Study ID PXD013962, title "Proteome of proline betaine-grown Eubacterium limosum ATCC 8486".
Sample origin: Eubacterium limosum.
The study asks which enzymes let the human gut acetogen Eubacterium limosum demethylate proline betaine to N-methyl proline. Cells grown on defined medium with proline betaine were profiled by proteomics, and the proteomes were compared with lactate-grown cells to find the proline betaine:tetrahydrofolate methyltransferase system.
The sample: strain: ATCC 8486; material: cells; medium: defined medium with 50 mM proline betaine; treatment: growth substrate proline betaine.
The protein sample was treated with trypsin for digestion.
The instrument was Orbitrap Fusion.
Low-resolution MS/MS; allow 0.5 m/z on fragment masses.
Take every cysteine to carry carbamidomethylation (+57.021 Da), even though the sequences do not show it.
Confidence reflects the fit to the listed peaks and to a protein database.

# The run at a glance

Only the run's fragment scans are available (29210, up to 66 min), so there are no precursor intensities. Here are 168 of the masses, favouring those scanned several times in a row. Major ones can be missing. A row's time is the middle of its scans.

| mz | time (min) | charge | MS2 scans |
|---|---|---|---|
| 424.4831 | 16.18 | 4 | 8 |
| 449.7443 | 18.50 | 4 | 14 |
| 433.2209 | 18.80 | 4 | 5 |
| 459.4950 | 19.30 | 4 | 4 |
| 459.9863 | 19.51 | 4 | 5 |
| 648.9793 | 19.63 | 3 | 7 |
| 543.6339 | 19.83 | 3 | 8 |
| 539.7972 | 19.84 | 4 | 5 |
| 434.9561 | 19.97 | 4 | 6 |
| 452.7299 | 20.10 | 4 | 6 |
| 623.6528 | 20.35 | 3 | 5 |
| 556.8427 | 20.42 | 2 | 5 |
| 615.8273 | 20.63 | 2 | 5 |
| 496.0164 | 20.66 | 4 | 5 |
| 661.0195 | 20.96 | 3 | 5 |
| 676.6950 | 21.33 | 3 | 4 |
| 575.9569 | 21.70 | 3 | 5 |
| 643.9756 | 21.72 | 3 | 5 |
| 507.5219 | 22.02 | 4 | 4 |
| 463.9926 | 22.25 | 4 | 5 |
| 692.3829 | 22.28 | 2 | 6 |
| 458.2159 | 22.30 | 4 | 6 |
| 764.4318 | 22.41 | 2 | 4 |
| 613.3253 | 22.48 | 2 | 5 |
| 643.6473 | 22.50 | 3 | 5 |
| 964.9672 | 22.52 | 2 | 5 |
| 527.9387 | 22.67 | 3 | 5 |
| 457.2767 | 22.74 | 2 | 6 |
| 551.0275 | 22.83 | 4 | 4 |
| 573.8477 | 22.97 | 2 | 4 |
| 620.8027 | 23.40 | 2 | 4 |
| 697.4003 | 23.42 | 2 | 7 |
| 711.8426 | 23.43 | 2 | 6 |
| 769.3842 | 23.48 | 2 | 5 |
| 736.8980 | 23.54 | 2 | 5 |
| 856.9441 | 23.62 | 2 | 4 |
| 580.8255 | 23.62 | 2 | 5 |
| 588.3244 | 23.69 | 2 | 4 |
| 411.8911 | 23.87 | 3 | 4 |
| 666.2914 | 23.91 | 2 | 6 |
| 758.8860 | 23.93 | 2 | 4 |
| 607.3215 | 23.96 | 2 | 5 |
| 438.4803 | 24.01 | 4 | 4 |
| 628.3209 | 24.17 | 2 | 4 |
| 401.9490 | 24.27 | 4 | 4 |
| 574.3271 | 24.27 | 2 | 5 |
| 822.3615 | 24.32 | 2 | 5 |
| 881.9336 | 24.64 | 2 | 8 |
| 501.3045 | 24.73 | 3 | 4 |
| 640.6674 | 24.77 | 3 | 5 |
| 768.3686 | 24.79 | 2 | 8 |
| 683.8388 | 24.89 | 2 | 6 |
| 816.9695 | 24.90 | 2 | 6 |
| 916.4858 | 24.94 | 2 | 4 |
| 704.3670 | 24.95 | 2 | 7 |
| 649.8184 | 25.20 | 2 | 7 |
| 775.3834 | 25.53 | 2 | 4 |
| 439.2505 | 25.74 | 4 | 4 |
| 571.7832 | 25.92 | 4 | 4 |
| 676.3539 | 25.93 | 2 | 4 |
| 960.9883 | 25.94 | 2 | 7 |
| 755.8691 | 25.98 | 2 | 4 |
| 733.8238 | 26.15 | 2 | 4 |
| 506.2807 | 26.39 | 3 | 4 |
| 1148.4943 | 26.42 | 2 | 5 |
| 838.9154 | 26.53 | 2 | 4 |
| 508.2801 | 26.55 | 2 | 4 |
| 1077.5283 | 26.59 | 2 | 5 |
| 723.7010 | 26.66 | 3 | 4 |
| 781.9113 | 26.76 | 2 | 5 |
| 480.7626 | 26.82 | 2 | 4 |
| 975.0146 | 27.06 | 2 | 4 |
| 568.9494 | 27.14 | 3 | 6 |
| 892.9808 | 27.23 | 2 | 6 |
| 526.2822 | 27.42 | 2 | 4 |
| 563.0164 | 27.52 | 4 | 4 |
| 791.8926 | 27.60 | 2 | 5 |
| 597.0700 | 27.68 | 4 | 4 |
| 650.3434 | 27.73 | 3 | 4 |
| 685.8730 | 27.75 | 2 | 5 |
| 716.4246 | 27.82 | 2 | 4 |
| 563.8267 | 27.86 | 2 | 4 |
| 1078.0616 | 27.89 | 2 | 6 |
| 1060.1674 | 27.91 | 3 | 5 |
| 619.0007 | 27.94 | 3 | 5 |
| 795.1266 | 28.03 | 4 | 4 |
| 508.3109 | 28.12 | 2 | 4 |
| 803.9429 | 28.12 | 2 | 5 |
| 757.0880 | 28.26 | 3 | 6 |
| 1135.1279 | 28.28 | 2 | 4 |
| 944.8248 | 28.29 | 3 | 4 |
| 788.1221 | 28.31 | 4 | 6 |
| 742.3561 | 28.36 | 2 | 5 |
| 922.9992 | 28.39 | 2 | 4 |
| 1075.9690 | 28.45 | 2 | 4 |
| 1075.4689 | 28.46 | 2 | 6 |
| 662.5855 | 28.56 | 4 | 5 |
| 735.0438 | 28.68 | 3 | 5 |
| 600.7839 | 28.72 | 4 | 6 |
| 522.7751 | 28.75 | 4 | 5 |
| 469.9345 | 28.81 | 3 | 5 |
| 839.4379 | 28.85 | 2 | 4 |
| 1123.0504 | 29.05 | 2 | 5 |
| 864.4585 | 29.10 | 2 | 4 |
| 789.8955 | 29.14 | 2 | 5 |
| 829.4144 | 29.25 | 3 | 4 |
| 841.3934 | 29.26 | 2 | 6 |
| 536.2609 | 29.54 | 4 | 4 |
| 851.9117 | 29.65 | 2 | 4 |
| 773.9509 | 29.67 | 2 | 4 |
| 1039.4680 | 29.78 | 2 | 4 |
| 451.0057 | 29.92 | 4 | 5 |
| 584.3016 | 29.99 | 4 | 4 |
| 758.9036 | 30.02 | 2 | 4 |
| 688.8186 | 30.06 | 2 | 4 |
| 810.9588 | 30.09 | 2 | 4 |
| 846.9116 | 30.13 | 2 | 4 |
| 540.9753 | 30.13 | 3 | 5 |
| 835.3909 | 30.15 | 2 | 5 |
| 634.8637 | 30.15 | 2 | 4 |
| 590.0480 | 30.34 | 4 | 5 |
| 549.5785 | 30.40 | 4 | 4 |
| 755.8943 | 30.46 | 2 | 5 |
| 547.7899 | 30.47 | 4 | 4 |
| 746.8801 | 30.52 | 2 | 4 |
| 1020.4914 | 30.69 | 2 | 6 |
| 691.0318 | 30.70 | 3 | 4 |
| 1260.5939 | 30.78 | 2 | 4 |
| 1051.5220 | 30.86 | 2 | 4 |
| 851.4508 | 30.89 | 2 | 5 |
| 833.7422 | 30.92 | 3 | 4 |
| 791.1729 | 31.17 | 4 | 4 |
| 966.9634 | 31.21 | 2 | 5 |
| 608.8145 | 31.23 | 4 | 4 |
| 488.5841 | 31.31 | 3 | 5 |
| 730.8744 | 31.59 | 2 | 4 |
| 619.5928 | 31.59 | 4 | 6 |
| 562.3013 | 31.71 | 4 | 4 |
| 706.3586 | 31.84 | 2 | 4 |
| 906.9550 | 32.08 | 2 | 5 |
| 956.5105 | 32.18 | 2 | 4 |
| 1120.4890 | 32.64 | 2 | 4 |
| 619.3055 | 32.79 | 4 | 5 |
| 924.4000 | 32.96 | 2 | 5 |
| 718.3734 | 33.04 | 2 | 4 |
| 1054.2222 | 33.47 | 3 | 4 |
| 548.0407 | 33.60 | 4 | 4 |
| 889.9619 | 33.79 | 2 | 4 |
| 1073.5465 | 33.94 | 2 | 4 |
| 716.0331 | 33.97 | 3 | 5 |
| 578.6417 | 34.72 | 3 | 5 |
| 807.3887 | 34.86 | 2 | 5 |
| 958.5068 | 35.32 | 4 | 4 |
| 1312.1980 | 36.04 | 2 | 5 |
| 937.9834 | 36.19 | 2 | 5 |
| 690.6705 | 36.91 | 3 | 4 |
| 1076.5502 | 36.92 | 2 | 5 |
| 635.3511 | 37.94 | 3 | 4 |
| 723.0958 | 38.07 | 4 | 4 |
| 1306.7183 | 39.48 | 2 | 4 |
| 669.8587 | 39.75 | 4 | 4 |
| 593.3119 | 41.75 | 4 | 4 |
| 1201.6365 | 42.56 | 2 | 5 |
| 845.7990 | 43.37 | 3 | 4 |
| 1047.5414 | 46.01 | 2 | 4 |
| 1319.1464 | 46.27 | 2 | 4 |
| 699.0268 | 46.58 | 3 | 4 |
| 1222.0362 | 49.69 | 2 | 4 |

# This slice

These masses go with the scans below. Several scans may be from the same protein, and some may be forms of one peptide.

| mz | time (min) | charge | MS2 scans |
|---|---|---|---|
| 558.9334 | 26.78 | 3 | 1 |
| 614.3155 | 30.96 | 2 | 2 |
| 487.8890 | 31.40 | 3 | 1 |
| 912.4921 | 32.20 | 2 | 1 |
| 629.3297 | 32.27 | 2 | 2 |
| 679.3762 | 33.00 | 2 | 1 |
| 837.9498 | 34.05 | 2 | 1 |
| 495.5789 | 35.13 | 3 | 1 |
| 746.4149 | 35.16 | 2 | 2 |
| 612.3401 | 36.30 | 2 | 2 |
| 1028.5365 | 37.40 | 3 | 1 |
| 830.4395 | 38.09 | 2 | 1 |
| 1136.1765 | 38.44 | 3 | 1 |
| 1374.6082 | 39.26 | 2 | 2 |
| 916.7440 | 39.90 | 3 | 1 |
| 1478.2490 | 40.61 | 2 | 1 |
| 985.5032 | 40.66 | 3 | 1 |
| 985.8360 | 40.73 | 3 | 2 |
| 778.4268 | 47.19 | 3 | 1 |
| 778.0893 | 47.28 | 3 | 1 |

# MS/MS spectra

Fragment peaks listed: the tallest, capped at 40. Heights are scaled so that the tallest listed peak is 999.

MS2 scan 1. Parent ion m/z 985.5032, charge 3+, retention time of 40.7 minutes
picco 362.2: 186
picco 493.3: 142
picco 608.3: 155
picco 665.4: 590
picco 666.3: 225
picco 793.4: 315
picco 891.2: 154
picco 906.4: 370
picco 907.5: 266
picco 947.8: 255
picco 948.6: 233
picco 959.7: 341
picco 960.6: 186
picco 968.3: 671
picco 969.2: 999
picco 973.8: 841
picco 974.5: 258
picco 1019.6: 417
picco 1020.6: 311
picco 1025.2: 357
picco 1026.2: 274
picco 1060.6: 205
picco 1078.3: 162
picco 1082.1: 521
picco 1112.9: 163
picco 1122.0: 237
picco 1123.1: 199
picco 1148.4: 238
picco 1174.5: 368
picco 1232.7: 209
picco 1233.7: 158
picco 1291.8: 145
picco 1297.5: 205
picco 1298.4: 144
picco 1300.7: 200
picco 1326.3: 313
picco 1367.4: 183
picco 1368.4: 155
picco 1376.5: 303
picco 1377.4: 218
Match: ELIANTASFINNYTGLNVLLQGDMGTGK 90%
Source protein: ATP-binding protein (B2M23_10570, A0AAC9W376)
Assignments: 968.3 -> b18++; 665.4 -> y7; 1019.6 -> y10; 906.4 -> y9; 1174.5 -> b22++ or b11; 1025.2 -> b19++; 959.7 -> b18-H2O++; 793.4 -> y8; 1020.6 -> y10 isotope; 1376.5 -> b26++; 907.5 -> y9 isotope; 1122.0 -> y21++; 666.3 -> y7 isotope; 1232.7 -> y12; 1297.5 -> b24++; 1060.6 -> b10; 362.2 -> y4; 1367.4 -> b26-H2O++; 1078.3 -> y20++; 1233.7 -> y12 isotope; 608.3 -> y6; 891.2 -> y17++; 493.3 -> y5

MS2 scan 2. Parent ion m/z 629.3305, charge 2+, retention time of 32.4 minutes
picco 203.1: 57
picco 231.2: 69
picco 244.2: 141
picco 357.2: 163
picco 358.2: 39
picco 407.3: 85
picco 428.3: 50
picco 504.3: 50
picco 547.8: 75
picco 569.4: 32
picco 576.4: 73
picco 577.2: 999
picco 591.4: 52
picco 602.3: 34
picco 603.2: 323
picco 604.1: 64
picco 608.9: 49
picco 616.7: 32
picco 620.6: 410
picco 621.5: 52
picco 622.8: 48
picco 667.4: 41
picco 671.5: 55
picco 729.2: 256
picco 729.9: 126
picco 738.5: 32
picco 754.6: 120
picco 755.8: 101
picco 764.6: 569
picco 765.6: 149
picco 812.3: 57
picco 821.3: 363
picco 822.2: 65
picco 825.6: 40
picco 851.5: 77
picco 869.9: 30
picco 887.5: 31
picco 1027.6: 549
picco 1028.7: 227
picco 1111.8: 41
Match: VMSDAYALFIK 99%
Source protein: YozE family protein (B2M23_17465, A0AAC9W4I5)
Assignments: 1027.6 -> y9; 620.6 -> prec-H2O++; 1028.7 -> y9 isotope; 754.6 -> y6; 407.3 -> y3; 851.5 -> b8; 231.2 -> b2; 203.1 -> a2; 591.4 -> y5; 504.3 -> b5; 667.4 -> b6; 825.6 -> y7; 738.5 -> b7

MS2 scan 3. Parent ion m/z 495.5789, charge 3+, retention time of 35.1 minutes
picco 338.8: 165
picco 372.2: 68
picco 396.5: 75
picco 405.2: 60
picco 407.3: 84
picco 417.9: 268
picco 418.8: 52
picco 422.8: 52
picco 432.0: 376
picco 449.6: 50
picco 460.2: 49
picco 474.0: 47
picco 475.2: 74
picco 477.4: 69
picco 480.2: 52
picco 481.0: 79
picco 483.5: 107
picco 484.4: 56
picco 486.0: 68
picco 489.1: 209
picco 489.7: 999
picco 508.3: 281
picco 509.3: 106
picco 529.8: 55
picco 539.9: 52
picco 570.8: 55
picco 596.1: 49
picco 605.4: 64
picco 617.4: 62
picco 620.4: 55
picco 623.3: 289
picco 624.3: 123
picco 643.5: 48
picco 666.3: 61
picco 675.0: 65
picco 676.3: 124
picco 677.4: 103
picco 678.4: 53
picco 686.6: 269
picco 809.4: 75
Match: LYHFDWDTFLK 99%
Source protein: ATP-binding protein (B2M23_10570, A0AAC9W376)
Assignments: 432.0 -> b6++; 623.3 -> y5; 508.3 -> y4; 686.6 -> y10++; 489.1 -> b7++; 338.8 -> b5++; 676.3 -> b5; 624.3 -> y5 isotope; 509.3 -> y4 isotope; 407.3 -> y3; 809.4 -> y6; 405.2 -> y6++; 539.9 -> b8++

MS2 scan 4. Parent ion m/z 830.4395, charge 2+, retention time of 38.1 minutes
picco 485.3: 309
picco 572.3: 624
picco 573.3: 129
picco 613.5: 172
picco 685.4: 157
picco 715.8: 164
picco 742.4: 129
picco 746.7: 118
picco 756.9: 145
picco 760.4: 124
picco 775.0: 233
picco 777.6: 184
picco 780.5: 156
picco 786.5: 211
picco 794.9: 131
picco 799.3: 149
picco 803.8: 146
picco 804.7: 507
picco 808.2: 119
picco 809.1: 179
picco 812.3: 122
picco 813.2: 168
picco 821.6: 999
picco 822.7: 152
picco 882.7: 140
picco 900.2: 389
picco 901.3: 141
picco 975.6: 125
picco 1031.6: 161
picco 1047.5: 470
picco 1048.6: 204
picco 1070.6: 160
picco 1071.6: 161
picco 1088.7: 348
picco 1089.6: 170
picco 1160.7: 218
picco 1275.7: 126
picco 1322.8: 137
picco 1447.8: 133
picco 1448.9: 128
Match: VIATDIFNTLSFYR 99%
Source protein: ATP-binding protein (B2M23_10570, A0AAC9W376)
Assignments: 821.6 -> prec-H2O++; 572.3 -> y4; 1047.5 -> y8; 1088.7 -> b10; 485.3 -> y3; 1160.7 -> y9; 786.5 -> y6; 1048.6 -> y8 isotope; 613.5 -> b6; 1089.6 -> b10 isotope; 1071.6 -> b10-NH3; 1070.6 -> b10-H2O; 685.4 -> y5; 1322.8 -> b12; 1447.8 -> y12; 742.4 -> b7-H2O; 573.3 -> y4 isotope; 1448.9 -> y12 isotope; 1275.7 -> y10; 975.6 -> b9; 760.4 -> b7

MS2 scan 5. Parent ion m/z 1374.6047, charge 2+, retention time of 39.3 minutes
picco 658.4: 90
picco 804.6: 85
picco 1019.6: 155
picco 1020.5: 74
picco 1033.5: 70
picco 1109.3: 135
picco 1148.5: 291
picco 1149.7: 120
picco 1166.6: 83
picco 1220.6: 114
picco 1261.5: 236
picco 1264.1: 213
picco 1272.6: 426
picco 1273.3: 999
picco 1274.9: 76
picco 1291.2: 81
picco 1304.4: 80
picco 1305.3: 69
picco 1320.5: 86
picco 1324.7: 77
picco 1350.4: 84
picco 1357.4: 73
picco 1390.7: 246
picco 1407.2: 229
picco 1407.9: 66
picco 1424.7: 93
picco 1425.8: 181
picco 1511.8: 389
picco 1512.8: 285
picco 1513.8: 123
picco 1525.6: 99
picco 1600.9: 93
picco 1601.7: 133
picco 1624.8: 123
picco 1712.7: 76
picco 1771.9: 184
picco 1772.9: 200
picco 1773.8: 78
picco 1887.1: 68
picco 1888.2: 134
Match: GFPDDGSADDFISYIESQGASEEALK 90%
Source protein: YozE family protein (B2M23_17465, A0AAC9W4I5)
Assignments: 1272.6 -> y24++; 1511.8 -> y14; 1148.5 -> y11; 1512.8 -> y14 isotope; 1261.5 -> y12; 1772.9 -> y16 isotope; 1771.9 -> y16; 1019.6 -> y10; 1109.3 -> y21++; 1624.8 -> y15; 1600.9 -> b15; 1424.7 -> y13; 658.4 -> b7-H2O or y6-H2O; 804.6 -> y8; 1166.6 -> y22++; 1324.7 -> b13; 1712.7 -> b16-NH3; 1020.5 -> y10 isotope; 1887.1 -> y17

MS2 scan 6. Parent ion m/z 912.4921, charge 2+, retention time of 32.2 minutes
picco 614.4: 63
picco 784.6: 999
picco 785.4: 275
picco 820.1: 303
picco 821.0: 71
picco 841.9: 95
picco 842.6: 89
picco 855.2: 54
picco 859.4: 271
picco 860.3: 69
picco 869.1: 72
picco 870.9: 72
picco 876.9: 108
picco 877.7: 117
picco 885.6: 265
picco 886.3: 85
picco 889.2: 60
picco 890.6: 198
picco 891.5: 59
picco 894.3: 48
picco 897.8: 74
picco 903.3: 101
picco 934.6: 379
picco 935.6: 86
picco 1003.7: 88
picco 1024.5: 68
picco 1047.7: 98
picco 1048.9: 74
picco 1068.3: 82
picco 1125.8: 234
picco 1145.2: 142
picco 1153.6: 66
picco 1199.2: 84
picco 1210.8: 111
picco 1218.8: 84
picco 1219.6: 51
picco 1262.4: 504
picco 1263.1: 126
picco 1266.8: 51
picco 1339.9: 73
Match: KDQLEYIPSVIEYVK 90%
Source protein: ATP-binding protein (B2M23_10570, A0AAC9W376)
Assignments: 934.6 -> y8; 890.6 -> b7; 1210.8 -> y10; 1047.7 -> y9; 935.6 -> y8 isotope; 1048.9 -> y9 isotope; 1339.9 -> y11; 614.4 -> b5; 891.5 -> b7 isotope

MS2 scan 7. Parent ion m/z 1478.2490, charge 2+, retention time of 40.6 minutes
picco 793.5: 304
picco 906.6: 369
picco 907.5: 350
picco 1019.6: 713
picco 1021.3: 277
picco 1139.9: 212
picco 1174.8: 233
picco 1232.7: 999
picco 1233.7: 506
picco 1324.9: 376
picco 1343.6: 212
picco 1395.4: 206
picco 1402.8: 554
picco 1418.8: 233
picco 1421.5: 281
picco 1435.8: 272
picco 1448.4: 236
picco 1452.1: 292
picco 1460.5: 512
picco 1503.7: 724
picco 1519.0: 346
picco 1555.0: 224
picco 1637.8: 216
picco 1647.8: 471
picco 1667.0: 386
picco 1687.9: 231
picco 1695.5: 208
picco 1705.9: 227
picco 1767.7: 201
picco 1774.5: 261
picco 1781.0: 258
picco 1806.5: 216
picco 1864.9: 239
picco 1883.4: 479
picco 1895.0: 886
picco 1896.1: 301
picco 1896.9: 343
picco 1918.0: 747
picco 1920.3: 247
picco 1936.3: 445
Match: ELIANTASFINNYTGLNVLLQGDMGTGK as its M+1 isotope 90%
Source protein: ATP-binding protein (B2M23_10570, A0AAC9W376)
Assignments: 1232.7 -> y12; 1895.0 -> y18; 1503.7 -> y15; 1019.6 -> y10; 1402.8 -> y14; 1233.7 -> y12 isotope; 1667.0 -> y16; 906.6 -> y9; 793.5 -> y8; 1896.1 -> y18 isotope; 1781.0 -> y17; 1174.8 -> b11; 1705.9 -> b16-NH3

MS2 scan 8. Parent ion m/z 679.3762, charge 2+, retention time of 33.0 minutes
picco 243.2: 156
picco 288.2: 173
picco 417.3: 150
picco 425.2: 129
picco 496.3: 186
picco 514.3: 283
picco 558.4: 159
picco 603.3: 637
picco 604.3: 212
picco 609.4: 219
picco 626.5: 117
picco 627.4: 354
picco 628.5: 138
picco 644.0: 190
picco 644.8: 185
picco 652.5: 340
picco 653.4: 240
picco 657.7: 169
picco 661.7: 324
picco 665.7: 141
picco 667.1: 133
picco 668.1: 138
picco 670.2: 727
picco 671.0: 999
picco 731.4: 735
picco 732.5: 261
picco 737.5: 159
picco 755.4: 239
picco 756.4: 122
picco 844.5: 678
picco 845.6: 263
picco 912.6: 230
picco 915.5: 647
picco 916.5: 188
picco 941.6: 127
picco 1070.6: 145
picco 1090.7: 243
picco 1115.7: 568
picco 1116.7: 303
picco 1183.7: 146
Match: IESLAIQWELR 99%
Source protein: ATP-binding protein (B2M23_10570, A0AAC9W376)
Assignments: 731.4 -> y5; 670.2 -> prec-H2O++; 844.5 -> y6; 915.5 -> y7; 603.3 -> y4; 1115.7 -> y9; 627.4 -> b6; 1116.7 -> y9 isotope; 514.3 -> b5; 845.6 -> y6 isotope; 732.5 -> y5 isotope; 755.4 -> b7; 609.4 -> b6-H2O; 604.3 -> y4 isotope; 916.5 -> y7 isotope; 496.3 -> b5-H2O; 288.2 -> y2; 737.5 -> b7-H2O; 558.4 -> y9++; 243.2 -> b2; 417.3 -> y3; 1183.7 -> b10; 1070.6 -> b9; 628.5 -> b6 isotope; 425.2 -> b4-H2O; 941.6 -> b8; 756.4 -> b7 isotope

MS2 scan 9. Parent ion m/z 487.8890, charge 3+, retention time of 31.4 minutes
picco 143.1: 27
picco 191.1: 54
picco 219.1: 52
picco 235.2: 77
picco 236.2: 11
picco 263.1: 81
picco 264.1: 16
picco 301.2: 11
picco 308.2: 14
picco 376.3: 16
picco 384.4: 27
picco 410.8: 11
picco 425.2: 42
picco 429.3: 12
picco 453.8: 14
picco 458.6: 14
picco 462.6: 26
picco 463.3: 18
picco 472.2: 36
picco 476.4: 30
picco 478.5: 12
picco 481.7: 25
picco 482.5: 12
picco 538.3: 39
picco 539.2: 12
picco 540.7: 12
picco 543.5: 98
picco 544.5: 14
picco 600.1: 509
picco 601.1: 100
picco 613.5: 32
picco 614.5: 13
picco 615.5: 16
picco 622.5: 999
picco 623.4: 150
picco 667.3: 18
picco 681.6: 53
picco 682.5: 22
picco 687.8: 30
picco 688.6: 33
Match: SMYHEFEIFMK 99%
Source protein: ATP-binding protein (B2M23_10570, A0AAC9W376)
Assignments: 622.5 -> y9++; 191.1 -> a2; 219.1 -> b2; 425.2 -> y3; 538.3 -> y4; 472.2 -> y7++; 687.8 -> y10++; 462.6 -> b7++; 539.2 -> y4 isotope

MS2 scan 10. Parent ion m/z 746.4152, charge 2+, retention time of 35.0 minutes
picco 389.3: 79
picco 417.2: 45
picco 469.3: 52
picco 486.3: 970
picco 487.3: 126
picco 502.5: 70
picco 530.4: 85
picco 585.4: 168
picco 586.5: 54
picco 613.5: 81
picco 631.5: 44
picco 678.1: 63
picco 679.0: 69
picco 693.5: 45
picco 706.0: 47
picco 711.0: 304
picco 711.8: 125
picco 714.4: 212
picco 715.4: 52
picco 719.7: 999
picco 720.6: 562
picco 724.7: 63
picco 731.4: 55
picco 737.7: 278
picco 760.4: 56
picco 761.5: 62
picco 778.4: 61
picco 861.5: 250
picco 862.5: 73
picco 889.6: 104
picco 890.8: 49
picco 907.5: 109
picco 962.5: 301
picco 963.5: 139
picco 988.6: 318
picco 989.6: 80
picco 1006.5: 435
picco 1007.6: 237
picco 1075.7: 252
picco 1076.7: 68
Match: FGLVLTFEVPNQK 99%
Source protein: ATP-binding protein (B2M23_10570, A0AAC9W376)
Assignments: 486.3 -> y4; 1006.5 -> b9; 988.6 -> b9-H2O; 962.5 -> y8; 737.7 -> prec-H2O++; 1075.7 -> y9; 861.5 -> y7; 1007.6 -> b9 isotope; 714.4 -> y6; 585.4 -> y5; 963.5 -> y8 isotope; 487.3 -> y4 isotope; 907.5 -> b8; 889.6 -> b8-H2O; 530.4 -> b5; 613.5 -> b6-H2O; 862.5 -> y7 isotope; 502.5 -> a5; 1076.7 -> y9 isotope; 761.5 -> b7-NH3; 778.4 -> b7; 586.5 -> y5 isotope; 715.4 -> y6 isotope; 469.3 -> y4-NH3; 417.2 -> b4; 631.5 -> b6

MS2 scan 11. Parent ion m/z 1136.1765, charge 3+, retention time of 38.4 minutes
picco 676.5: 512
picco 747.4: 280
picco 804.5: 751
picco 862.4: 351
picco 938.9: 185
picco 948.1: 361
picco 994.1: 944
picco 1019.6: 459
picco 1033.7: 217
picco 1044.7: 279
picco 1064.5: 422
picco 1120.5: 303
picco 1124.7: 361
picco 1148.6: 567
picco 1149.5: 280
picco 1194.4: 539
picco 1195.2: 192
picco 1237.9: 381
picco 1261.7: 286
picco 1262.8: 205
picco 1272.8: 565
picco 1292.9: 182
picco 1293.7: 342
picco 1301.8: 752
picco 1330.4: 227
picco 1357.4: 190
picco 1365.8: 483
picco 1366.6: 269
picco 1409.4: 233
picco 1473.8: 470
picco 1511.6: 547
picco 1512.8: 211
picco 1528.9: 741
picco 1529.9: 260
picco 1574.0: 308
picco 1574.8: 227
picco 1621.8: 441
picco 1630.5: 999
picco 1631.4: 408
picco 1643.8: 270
Match: DVAEDKGFPDDGSADDFISYIESQGASEEALK as its M+1 isotope 90%
Source protein: YozE family protein (B2M23_17465, A0AAC9W4I5)
Assignments: 1630.5 -> b31++; 1301.8 -> b24++; 804.5 -> y8; 1148.6 -> y11; 1272.8 -> y24++; 1511.6 -> y14; 1194.4 -> b22++; 676.5 -> y6; 1365.8 -> b26++; 1473.8 -> b28++; 1019.6 -> y10; 1237.9 -> b23++; 948.1 -> b18++; 862.4 -> b8; 1574.0 -> b30++; 1261.7 -> y12; 747.4 -> y7; 1149.5 -> y11 isotope; 1409.4 -> b27++; 1330.4 -> b25++; 1512.8 -> y14 isotope; 1262.8 -> y12 isotope; 938.9 -> b18-H2O++; 1292.9 -> b24-H2O++ or b24-NH3++

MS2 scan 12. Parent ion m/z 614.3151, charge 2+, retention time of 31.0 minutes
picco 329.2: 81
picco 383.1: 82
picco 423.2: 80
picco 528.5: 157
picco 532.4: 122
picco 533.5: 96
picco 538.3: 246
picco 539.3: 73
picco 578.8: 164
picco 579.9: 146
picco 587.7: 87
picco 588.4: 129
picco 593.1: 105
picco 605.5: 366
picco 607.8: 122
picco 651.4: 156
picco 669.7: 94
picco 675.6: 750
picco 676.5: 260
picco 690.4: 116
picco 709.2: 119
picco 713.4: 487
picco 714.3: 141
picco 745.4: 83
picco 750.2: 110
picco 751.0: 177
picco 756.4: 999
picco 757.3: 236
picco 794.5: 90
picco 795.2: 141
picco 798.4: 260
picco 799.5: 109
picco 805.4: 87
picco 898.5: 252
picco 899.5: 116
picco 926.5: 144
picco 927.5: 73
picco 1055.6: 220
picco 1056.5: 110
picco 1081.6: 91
Match: TAEQFIDYLK 99%
Source protein: ATP-binding protein (B2M23_10570, A0AAC9W376)
Assignments: 605.5 -> prec-H2O++; 798.4 -> y6; 538.3 -> y4; 1055.6 -> y8; 528.5 -> y8++; 651.4 -> y5; 926.5 -> y7; 690.4 -> b6; 1056.5 -> y8 isotope; 799.5 -> y6 isotope; 1081.6 -> b9; 805.4 -> b7; 423.2 -> y3; 539.3 -> y4 isotope; 927.5 -> y7 isotope

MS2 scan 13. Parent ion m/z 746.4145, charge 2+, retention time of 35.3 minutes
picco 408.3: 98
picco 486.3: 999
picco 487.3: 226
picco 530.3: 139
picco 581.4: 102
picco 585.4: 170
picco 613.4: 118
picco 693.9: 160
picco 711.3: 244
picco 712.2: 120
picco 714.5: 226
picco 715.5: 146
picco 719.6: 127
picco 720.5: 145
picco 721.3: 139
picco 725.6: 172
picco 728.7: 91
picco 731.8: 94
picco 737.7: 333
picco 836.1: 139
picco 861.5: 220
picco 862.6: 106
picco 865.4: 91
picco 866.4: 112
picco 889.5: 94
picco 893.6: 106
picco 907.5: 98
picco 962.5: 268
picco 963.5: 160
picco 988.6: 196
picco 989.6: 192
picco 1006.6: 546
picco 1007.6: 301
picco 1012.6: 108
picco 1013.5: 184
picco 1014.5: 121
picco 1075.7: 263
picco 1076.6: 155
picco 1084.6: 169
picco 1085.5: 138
Same precursor as scan 10 and at about the same time. The peaks in common include scan 10's b8, b9, y4, y5, y6, y7, y8 and y9.
Match: FGLVLTFEVPNQK 99%
Source protein: ATP-binding protein (B2M23_10570, A0AAC9W376)
Assignments: 486.3 -> y4; 1006.6 -> b9; 737.7 -> prec-H2O++; 1007.6 -> b9 isotope; 962.5 -> y8; 1075.7 -> y9; 714.5 -> y6; 487.3 -> y4 isotope; 861.5 -> y7; 988.6 -> b9-H2O; 585.4 -> y5; 963.5 -> y8 isotope; 1076.6 -> y9 isotope; 530.3 -> b5; 613.4 -> b6-H2O; 862.6 -> y7 isotope; 907.5 -> b8; 889.5 -> b8-H2O

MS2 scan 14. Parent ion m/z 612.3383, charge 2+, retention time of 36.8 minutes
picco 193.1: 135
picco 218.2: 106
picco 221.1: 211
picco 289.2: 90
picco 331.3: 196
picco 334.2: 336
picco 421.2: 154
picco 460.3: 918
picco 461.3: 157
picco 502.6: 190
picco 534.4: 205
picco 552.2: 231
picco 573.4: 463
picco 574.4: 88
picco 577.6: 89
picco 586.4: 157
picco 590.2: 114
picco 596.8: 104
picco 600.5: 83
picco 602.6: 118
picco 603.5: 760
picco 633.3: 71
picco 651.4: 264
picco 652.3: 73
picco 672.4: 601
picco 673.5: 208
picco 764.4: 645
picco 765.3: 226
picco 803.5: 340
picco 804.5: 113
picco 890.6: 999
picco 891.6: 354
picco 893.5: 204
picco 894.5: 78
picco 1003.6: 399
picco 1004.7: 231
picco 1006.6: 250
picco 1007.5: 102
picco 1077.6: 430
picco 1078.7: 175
Match: GYLSMVLELAK 99%
Source protein: ATP-binding protein (B2M23_10570, A0AAC9W376)
Assignments: 890.6 -> y8; 460.3 -> y4; 603.5 -> prec-H2O++; 764.4 -> b7; 672.4 -> y6; 573.4 -> y5; 1077.6 -> b10; 1003.6 -> y9; 891.6 -> y8 isotope; 803.5 -> y7; 334.2 -> b3; 651.4 -> b6; 1006.6 -> b9; 1004.7 -> y9 isotope; 552.2 -> b5; 765.3 -> b7 isotope; 221.1 -> b2; 673.5 -> y6 isotope; 534.4 -> b5-H2O; 893.5 -> b8; 331.3 -> y3; 502.6 -> y9++; 1078.7 -> b10 isotope; 461.3 -> y4 isotope; 421.2 -> b4; 193.1 -> a2; 804.5 -> y7 isotope; 218.2 -> y2; 1007.5 -> b9 isotope; 574.4 -> y5 isotope; 894.5 -> b8 isotope; 652.3 -> b6 isotope; 633.3 -> b6-H2O

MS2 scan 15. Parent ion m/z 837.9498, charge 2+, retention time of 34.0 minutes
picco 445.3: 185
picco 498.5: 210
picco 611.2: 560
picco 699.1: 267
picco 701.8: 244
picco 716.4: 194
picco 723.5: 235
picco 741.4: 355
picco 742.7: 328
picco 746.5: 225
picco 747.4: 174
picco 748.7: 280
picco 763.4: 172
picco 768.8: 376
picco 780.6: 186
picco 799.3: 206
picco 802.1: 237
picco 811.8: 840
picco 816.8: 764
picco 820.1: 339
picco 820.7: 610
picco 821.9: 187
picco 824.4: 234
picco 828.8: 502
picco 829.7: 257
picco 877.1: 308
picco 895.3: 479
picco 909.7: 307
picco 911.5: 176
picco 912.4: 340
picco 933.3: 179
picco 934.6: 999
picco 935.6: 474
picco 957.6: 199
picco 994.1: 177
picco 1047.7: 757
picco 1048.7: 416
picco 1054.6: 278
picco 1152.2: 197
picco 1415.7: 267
Match: TPMNAIIGMSTIGQLK 90%
Source protein: Circadian input-output histidine kinase CikA (B2M23_07905, A0AAC9QTP9)
Assignments: 934.6 -> y9; 1047.7 -> y10; 611.2 -> b6-NH3; 828.8 -> prec-H2O++; 935.6 -> y9 isotope; 1048.7 -> y10 isotope; 741.4 -> b7; 1415.7 -> b14; 723.5 -> b7-H2O; 746.5 -> y7; 780.6 -> b8-H2O; 445.3 -> y4; 911.5 -> b9-H2O

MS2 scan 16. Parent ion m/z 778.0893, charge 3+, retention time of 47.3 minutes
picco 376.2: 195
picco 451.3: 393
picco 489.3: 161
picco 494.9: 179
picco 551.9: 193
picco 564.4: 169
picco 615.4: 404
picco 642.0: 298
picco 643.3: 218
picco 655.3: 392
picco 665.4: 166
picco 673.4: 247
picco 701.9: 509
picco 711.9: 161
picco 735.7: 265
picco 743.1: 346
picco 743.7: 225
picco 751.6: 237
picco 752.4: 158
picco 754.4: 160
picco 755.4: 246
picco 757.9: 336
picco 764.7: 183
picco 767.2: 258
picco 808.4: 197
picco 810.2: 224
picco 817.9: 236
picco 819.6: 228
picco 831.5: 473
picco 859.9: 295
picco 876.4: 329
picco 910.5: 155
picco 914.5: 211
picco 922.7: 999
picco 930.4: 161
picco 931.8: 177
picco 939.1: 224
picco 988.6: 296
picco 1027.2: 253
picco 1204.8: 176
Match: DFLITQIVGNENPLTLLFER 90%
Source protein: ATP-binding protein (B2M23_10570, A0AAC9W376)
Assignments: 922.7 -> y16++; 701.9 -> y12++; 831.5 -> b7; 451.3 -> y3; 988.6 -> y8; 751.6 -> y13++; 819.6 -> b15-H2O++; 376.2 -> b3; 564.4 -> y4; 489.3 -> b4

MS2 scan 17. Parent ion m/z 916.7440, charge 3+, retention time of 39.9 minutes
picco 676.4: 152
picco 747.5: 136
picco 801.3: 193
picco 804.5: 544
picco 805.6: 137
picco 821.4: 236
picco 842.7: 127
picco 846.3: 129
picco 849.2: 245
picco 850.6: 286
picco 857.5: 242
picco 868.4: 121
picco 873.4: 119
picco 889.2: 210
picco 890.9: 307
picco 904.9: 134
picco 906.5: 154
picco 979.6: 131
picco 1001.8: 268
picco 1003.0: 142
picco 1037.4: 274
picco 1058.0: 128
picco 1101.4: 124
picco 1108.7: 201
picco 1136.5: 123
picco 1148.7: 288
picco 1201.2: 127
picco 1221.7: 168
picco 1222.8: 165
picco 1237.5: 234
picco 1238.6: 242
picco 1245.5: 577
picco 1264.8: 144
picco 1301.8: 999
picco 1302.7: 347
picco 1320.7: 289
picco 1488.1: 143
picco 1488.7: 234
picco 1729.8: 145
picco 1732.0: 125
Match: GFPDDGSADDFISYIESQGASEEALK 90%
Source protein: YozE family protein (B2M23_17465, A0AAC9W4I5)
Assignments: 1301.8 -> b25++; 804.5 -> y8; 1148.7 -> y11; 1037.4 -> y19++ or b20++; 1001.8 -> y18++ or b19++; 1237.5 -> b12; 801.3 -> b15++; 676.4 -> b7 or y6; 1729.8 -> b16; 805.6 -> y8 isotope

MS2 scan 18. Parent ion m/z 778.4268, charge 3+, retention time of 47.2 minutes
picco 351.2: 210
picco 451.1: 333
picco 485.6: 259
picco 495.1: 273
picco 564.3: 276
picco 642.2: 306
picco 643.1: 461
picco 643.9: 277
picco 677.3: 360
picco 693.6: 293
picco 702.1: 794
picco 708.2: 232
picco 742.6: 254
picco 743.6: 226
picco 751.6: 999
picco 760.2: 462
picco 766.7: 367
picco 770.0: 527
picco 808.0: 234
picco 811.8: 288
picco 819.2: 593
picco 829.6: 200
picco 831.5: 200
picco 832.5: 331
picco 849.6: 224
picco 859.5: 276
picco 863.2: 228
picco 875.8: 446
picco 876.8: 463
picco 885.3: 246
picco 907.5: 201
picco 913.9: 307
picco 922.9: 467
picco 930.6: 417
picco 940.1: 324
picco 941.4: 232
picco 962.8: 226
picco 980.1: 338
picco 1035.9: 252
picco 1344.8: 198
Match: DFLITQIVGNENPLTLLFER as its M+1 isotope 90%
Source protein: ATP-binding protein (B2M23_10570, A0AAC9W376)
Assignments: 751.6 -> y13++; 702.1 -> y12++; 922.9 -> y16++; 930.6 -> b8; 677.3 -> y5; 451.1 -> y3; 564.3 -> y4; 495.1 -> y8++; 742.6 -> y13-H2O++; 1035.9 -> y18++; 885.3 -> b16++; 808.0 -> y14++; 941.4 -> b17++; 863.2 -> y15-H2O++; 831.5 -> b7; 1344.8 -> b12

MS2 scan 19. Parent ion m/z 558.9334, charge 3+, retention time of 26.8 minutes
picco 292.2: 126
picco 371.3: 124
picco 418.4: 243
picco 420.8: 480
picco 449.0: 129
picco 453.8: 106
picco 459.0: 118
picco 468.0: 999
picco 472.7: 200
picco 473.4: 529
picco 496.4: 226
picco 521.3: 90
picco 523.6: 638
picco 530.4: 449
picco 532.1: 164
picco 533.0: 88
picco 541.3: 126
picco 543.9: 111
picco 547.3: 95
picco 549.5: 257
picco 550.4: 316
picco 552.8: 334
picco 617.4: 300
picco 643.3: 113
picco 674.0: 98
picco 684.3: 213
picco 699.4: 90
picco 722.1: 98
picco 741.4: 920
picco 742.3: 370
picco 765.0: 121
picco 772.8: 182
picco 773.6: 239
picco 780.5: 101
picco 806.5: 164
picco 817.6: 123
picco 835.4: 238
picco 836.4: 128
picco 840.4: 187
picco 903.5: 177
Match: YKPMDSLVGYDMQK 99%
Source protein: ATP-binding protein (B2M23_10570, A0AAC9W376)
Assignments: 468.0 -> b8++; 741.4 -> y6; 420.8 -> y7++; 742.3 -> y6 isotope; 617.4 -> b5-H2O; 418.4 -> b7++; 835.4 -> b7; 496.4 -> b9++; 684.3 -> y5; 840.4 -> y7; 836.4 -> b7 isotope; 292.2 -> b2; 371.3 -> b3-H2O or y6++; 765.0 -> b13++; 459.0 -> b8-H2O++; 521.3 -> y4

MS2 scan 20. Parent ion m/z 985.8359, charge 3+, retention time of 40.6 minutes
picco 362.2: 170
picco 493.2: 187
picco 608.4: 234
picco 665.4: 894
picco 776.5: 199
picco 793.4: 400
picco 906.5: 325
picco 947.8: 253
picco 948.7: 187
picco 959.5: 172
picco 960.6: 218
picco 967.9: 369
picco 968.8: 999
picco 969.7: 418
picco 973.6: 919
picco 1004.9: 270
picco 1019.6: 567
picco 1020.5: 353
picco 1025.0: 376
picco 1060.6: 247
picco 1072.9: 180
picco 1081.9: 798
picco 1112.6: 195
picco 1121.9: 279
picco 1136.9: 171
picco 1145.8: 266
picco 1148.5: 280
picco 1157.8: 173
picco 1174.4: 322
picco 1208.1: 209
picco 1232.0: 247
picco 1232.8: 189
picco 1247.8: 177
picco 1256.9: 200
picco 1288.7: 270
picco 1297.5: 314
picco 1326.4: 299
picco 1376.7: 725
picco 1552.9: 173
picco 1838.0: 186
Match: ELIANTASFINNYTGLNVLLQGDMGTGK as its M+1 isotope 50%; else ELIANTASFINNYTGLN[Deamidated]VLLQGDMGTGK 20%; else ELIANTASFINN[Deamidated]YTGLNVLLQGDMGTGK 15%; else ELIANTASFIN[Deamidated]NYTGLNVLLQGDMGTGK 10%
Source protein: ATP-binding protein (B2M23_10570, A0AAC9W376)
Assignments under the best match: 968.8 -> b18++; 665.4 -> y7; 1081.9 -> b20++; 1376.7 -> b26++; 1019.6 -> y10; 793.4 -> y8; 1025.0 -> b19++; 1020.5 -> y10 isotope; 906.5 -> y9; 1174.4 -> b22++; 1297.5 -> b24++; 1121.9 -> y21++; 1288.7 -> b12; 1004.9 -> y19++; 1145.8 -> b21++; 947.8 -> y18++; 1232.0 -> b23++; 1060.6 -> b10; 608.4 -> y6; 1112.6 -> y21-H2O++; 493.2 -> y5; 1072.9 -> b20-H2O++; 1552.9 -> b14; 959.5 -> b18-H2O++; 1136.9 -> b21-H2O++; 362.2 -> y4

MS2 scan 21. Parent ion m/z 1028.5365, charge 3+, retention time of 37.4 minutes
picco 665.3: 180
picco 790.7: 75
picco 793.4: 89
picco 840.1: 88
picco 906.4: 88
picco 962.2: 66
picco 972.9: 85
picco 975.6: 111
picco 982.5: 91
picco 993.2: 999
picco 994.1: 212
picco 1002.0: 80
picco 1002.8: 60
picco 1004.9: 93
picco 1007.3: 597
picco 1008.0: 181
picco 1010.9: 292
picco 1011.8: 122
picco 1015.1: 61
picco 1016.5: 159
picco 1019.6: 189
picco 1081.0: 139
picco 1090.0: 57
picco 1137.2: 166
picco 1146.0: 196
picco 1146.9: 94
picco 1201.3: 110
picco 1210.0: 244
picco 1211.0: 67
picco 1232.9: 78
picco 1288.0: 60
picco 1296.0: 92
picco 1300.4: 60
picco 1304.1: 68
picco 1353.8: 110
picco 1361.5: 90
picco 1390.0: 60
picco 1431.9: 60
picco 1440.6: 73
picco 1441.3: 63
Match: KELIANTASFINNYTGLNVLLQGDMGTGK as its M+1 isotope 70%; else KELIANTASFIN[Deamidated]NYTGLNVLLQGDMGTGK 5%; else KELIANTASFINN[Deamidated]YTGLNVLLQGDMGTGK 5%
Source protein: ATP-binding protein (B2M23_10570, A0AAC9W376)
Assignments under the best match: 1210.0 -> b22++; 1146.0 -> b21++; 1019.6 -> y10; 665.3 -> y7; 1004.9 -> y19++; 1296.0 -> b24++; 1361.5 -> b25++; 793.4 -> y8; 906.4 -> y9; 790.7 -> b14++; 1440.6 -> b27++; 1390.0 -> b26++; 1300.4 -> y25++

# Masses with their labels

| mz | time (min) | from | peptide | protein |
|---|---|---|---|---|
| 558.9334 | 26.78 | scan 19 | YKPMDSLVGYDMQK | ATP-binding protein (A0AAC9W376) |
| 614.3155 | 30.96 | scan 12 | TAEQFIDYLK | ATP-binding protein (A0AAC9W376) |
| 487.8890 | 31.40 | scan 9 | SMYHEFEIFMK | ATP-binding protein (A0AAC9W376) |
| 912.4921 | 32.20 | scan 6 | KDQLEYIPSVIEYVK | ATP-binding protein (A0AAC9W376) |
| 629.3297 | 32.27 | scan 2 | VMSDAYALFIK | YozE family protein (A0AAC9W4I5) |
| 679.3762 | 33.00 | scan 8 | IESLAIQWELR | ATP-binding protein (A0AAC9W376) |
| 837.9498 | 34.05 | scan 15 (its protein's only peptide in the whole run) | TPMNAIIGMSTIGQLK | Circadian input-output histidine kinase CikA (A0AAC9QTP9) (rests on one peptide) |
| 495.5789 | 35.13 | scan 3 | LYHFDWDTFLK | ATP-binding protein (A0AAC9W376) |
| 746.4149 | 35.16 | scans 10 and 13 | FGLVLTFEVPNQK | ATP-binding protein (A0AAC9W376) |
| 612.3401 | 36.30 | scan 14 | GYLSMVLELAK | ATP-binding protein (A0AAC9W376) |
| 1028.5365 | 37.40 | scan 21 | KELIANTASFINNYTGLNVLLQGDMGTGK as its M+1 isotope (uncertain) | ATP-binding protein (A0AAC9W376) |
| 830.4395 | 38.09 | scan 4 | VIATDIFNTLSFYR | ATP-binding protein (A0AAC9W376) |
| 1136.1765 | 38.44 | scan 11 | DVAEDKGFPDDGSADDFISYIESQGASEEALK as its M+1 isotope | YozE family protein (A0AAC9W4I5) |
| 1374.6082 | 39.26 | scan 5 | GFPDDGSADDFISYIESQGASEEALK | YozE family protein (A0AAC9W4I5) |
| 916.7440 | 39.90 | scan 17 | GFPDDGSADDFISYIESQGASEEALK | YozE family protein (A0AAC9W4I5) |
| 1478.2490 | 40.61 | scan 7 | ELIANTASFINNYTGLNVLLQGDMGTGK as its M+1 isotope | ATP-binding protein (A0AAC9W376) |
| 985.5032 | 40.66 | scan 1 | ELIANTASFINNYTGLNVLLQGDMGTGK | ATP-binding protein (A0AAC9W376) |
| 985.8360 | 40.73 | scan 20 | ELIANTASFINNYTGLNVLLQGDMGTGK as its M+1 isotope (uncertain) | ATP-binding protein (A0AAC9W376) |
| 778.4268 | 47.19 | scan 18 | DFLITQIVGNENPLTLLFER as its M+1 isotope | ATP-binding protein (A0AAC9W376) |
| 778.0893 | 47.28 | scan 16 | DFLITQIVGNENPLTLLFER | ATP-binding protein (A0AAC9W376) |

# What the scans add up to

- Scans 1, 3, 4, 6, 7, 8, 9, 10, 12, 13, 14, 16, 18, 19, 20 and 21: 12 peptides of ATP-binding protein (B2M23_10570, A0AAC9W376). These scans cover residues 12-25, 87-106, 118-139, 213-255, 278-292, 371-394, 405-415 and 423-432 of its 439 residues.
- Scans 2, 5, 11 and 17: 3 peptides of YozE family protein (B2M23_17465, A0AAC9W4I5). These scans cover residues 28-70 of its 73 residues.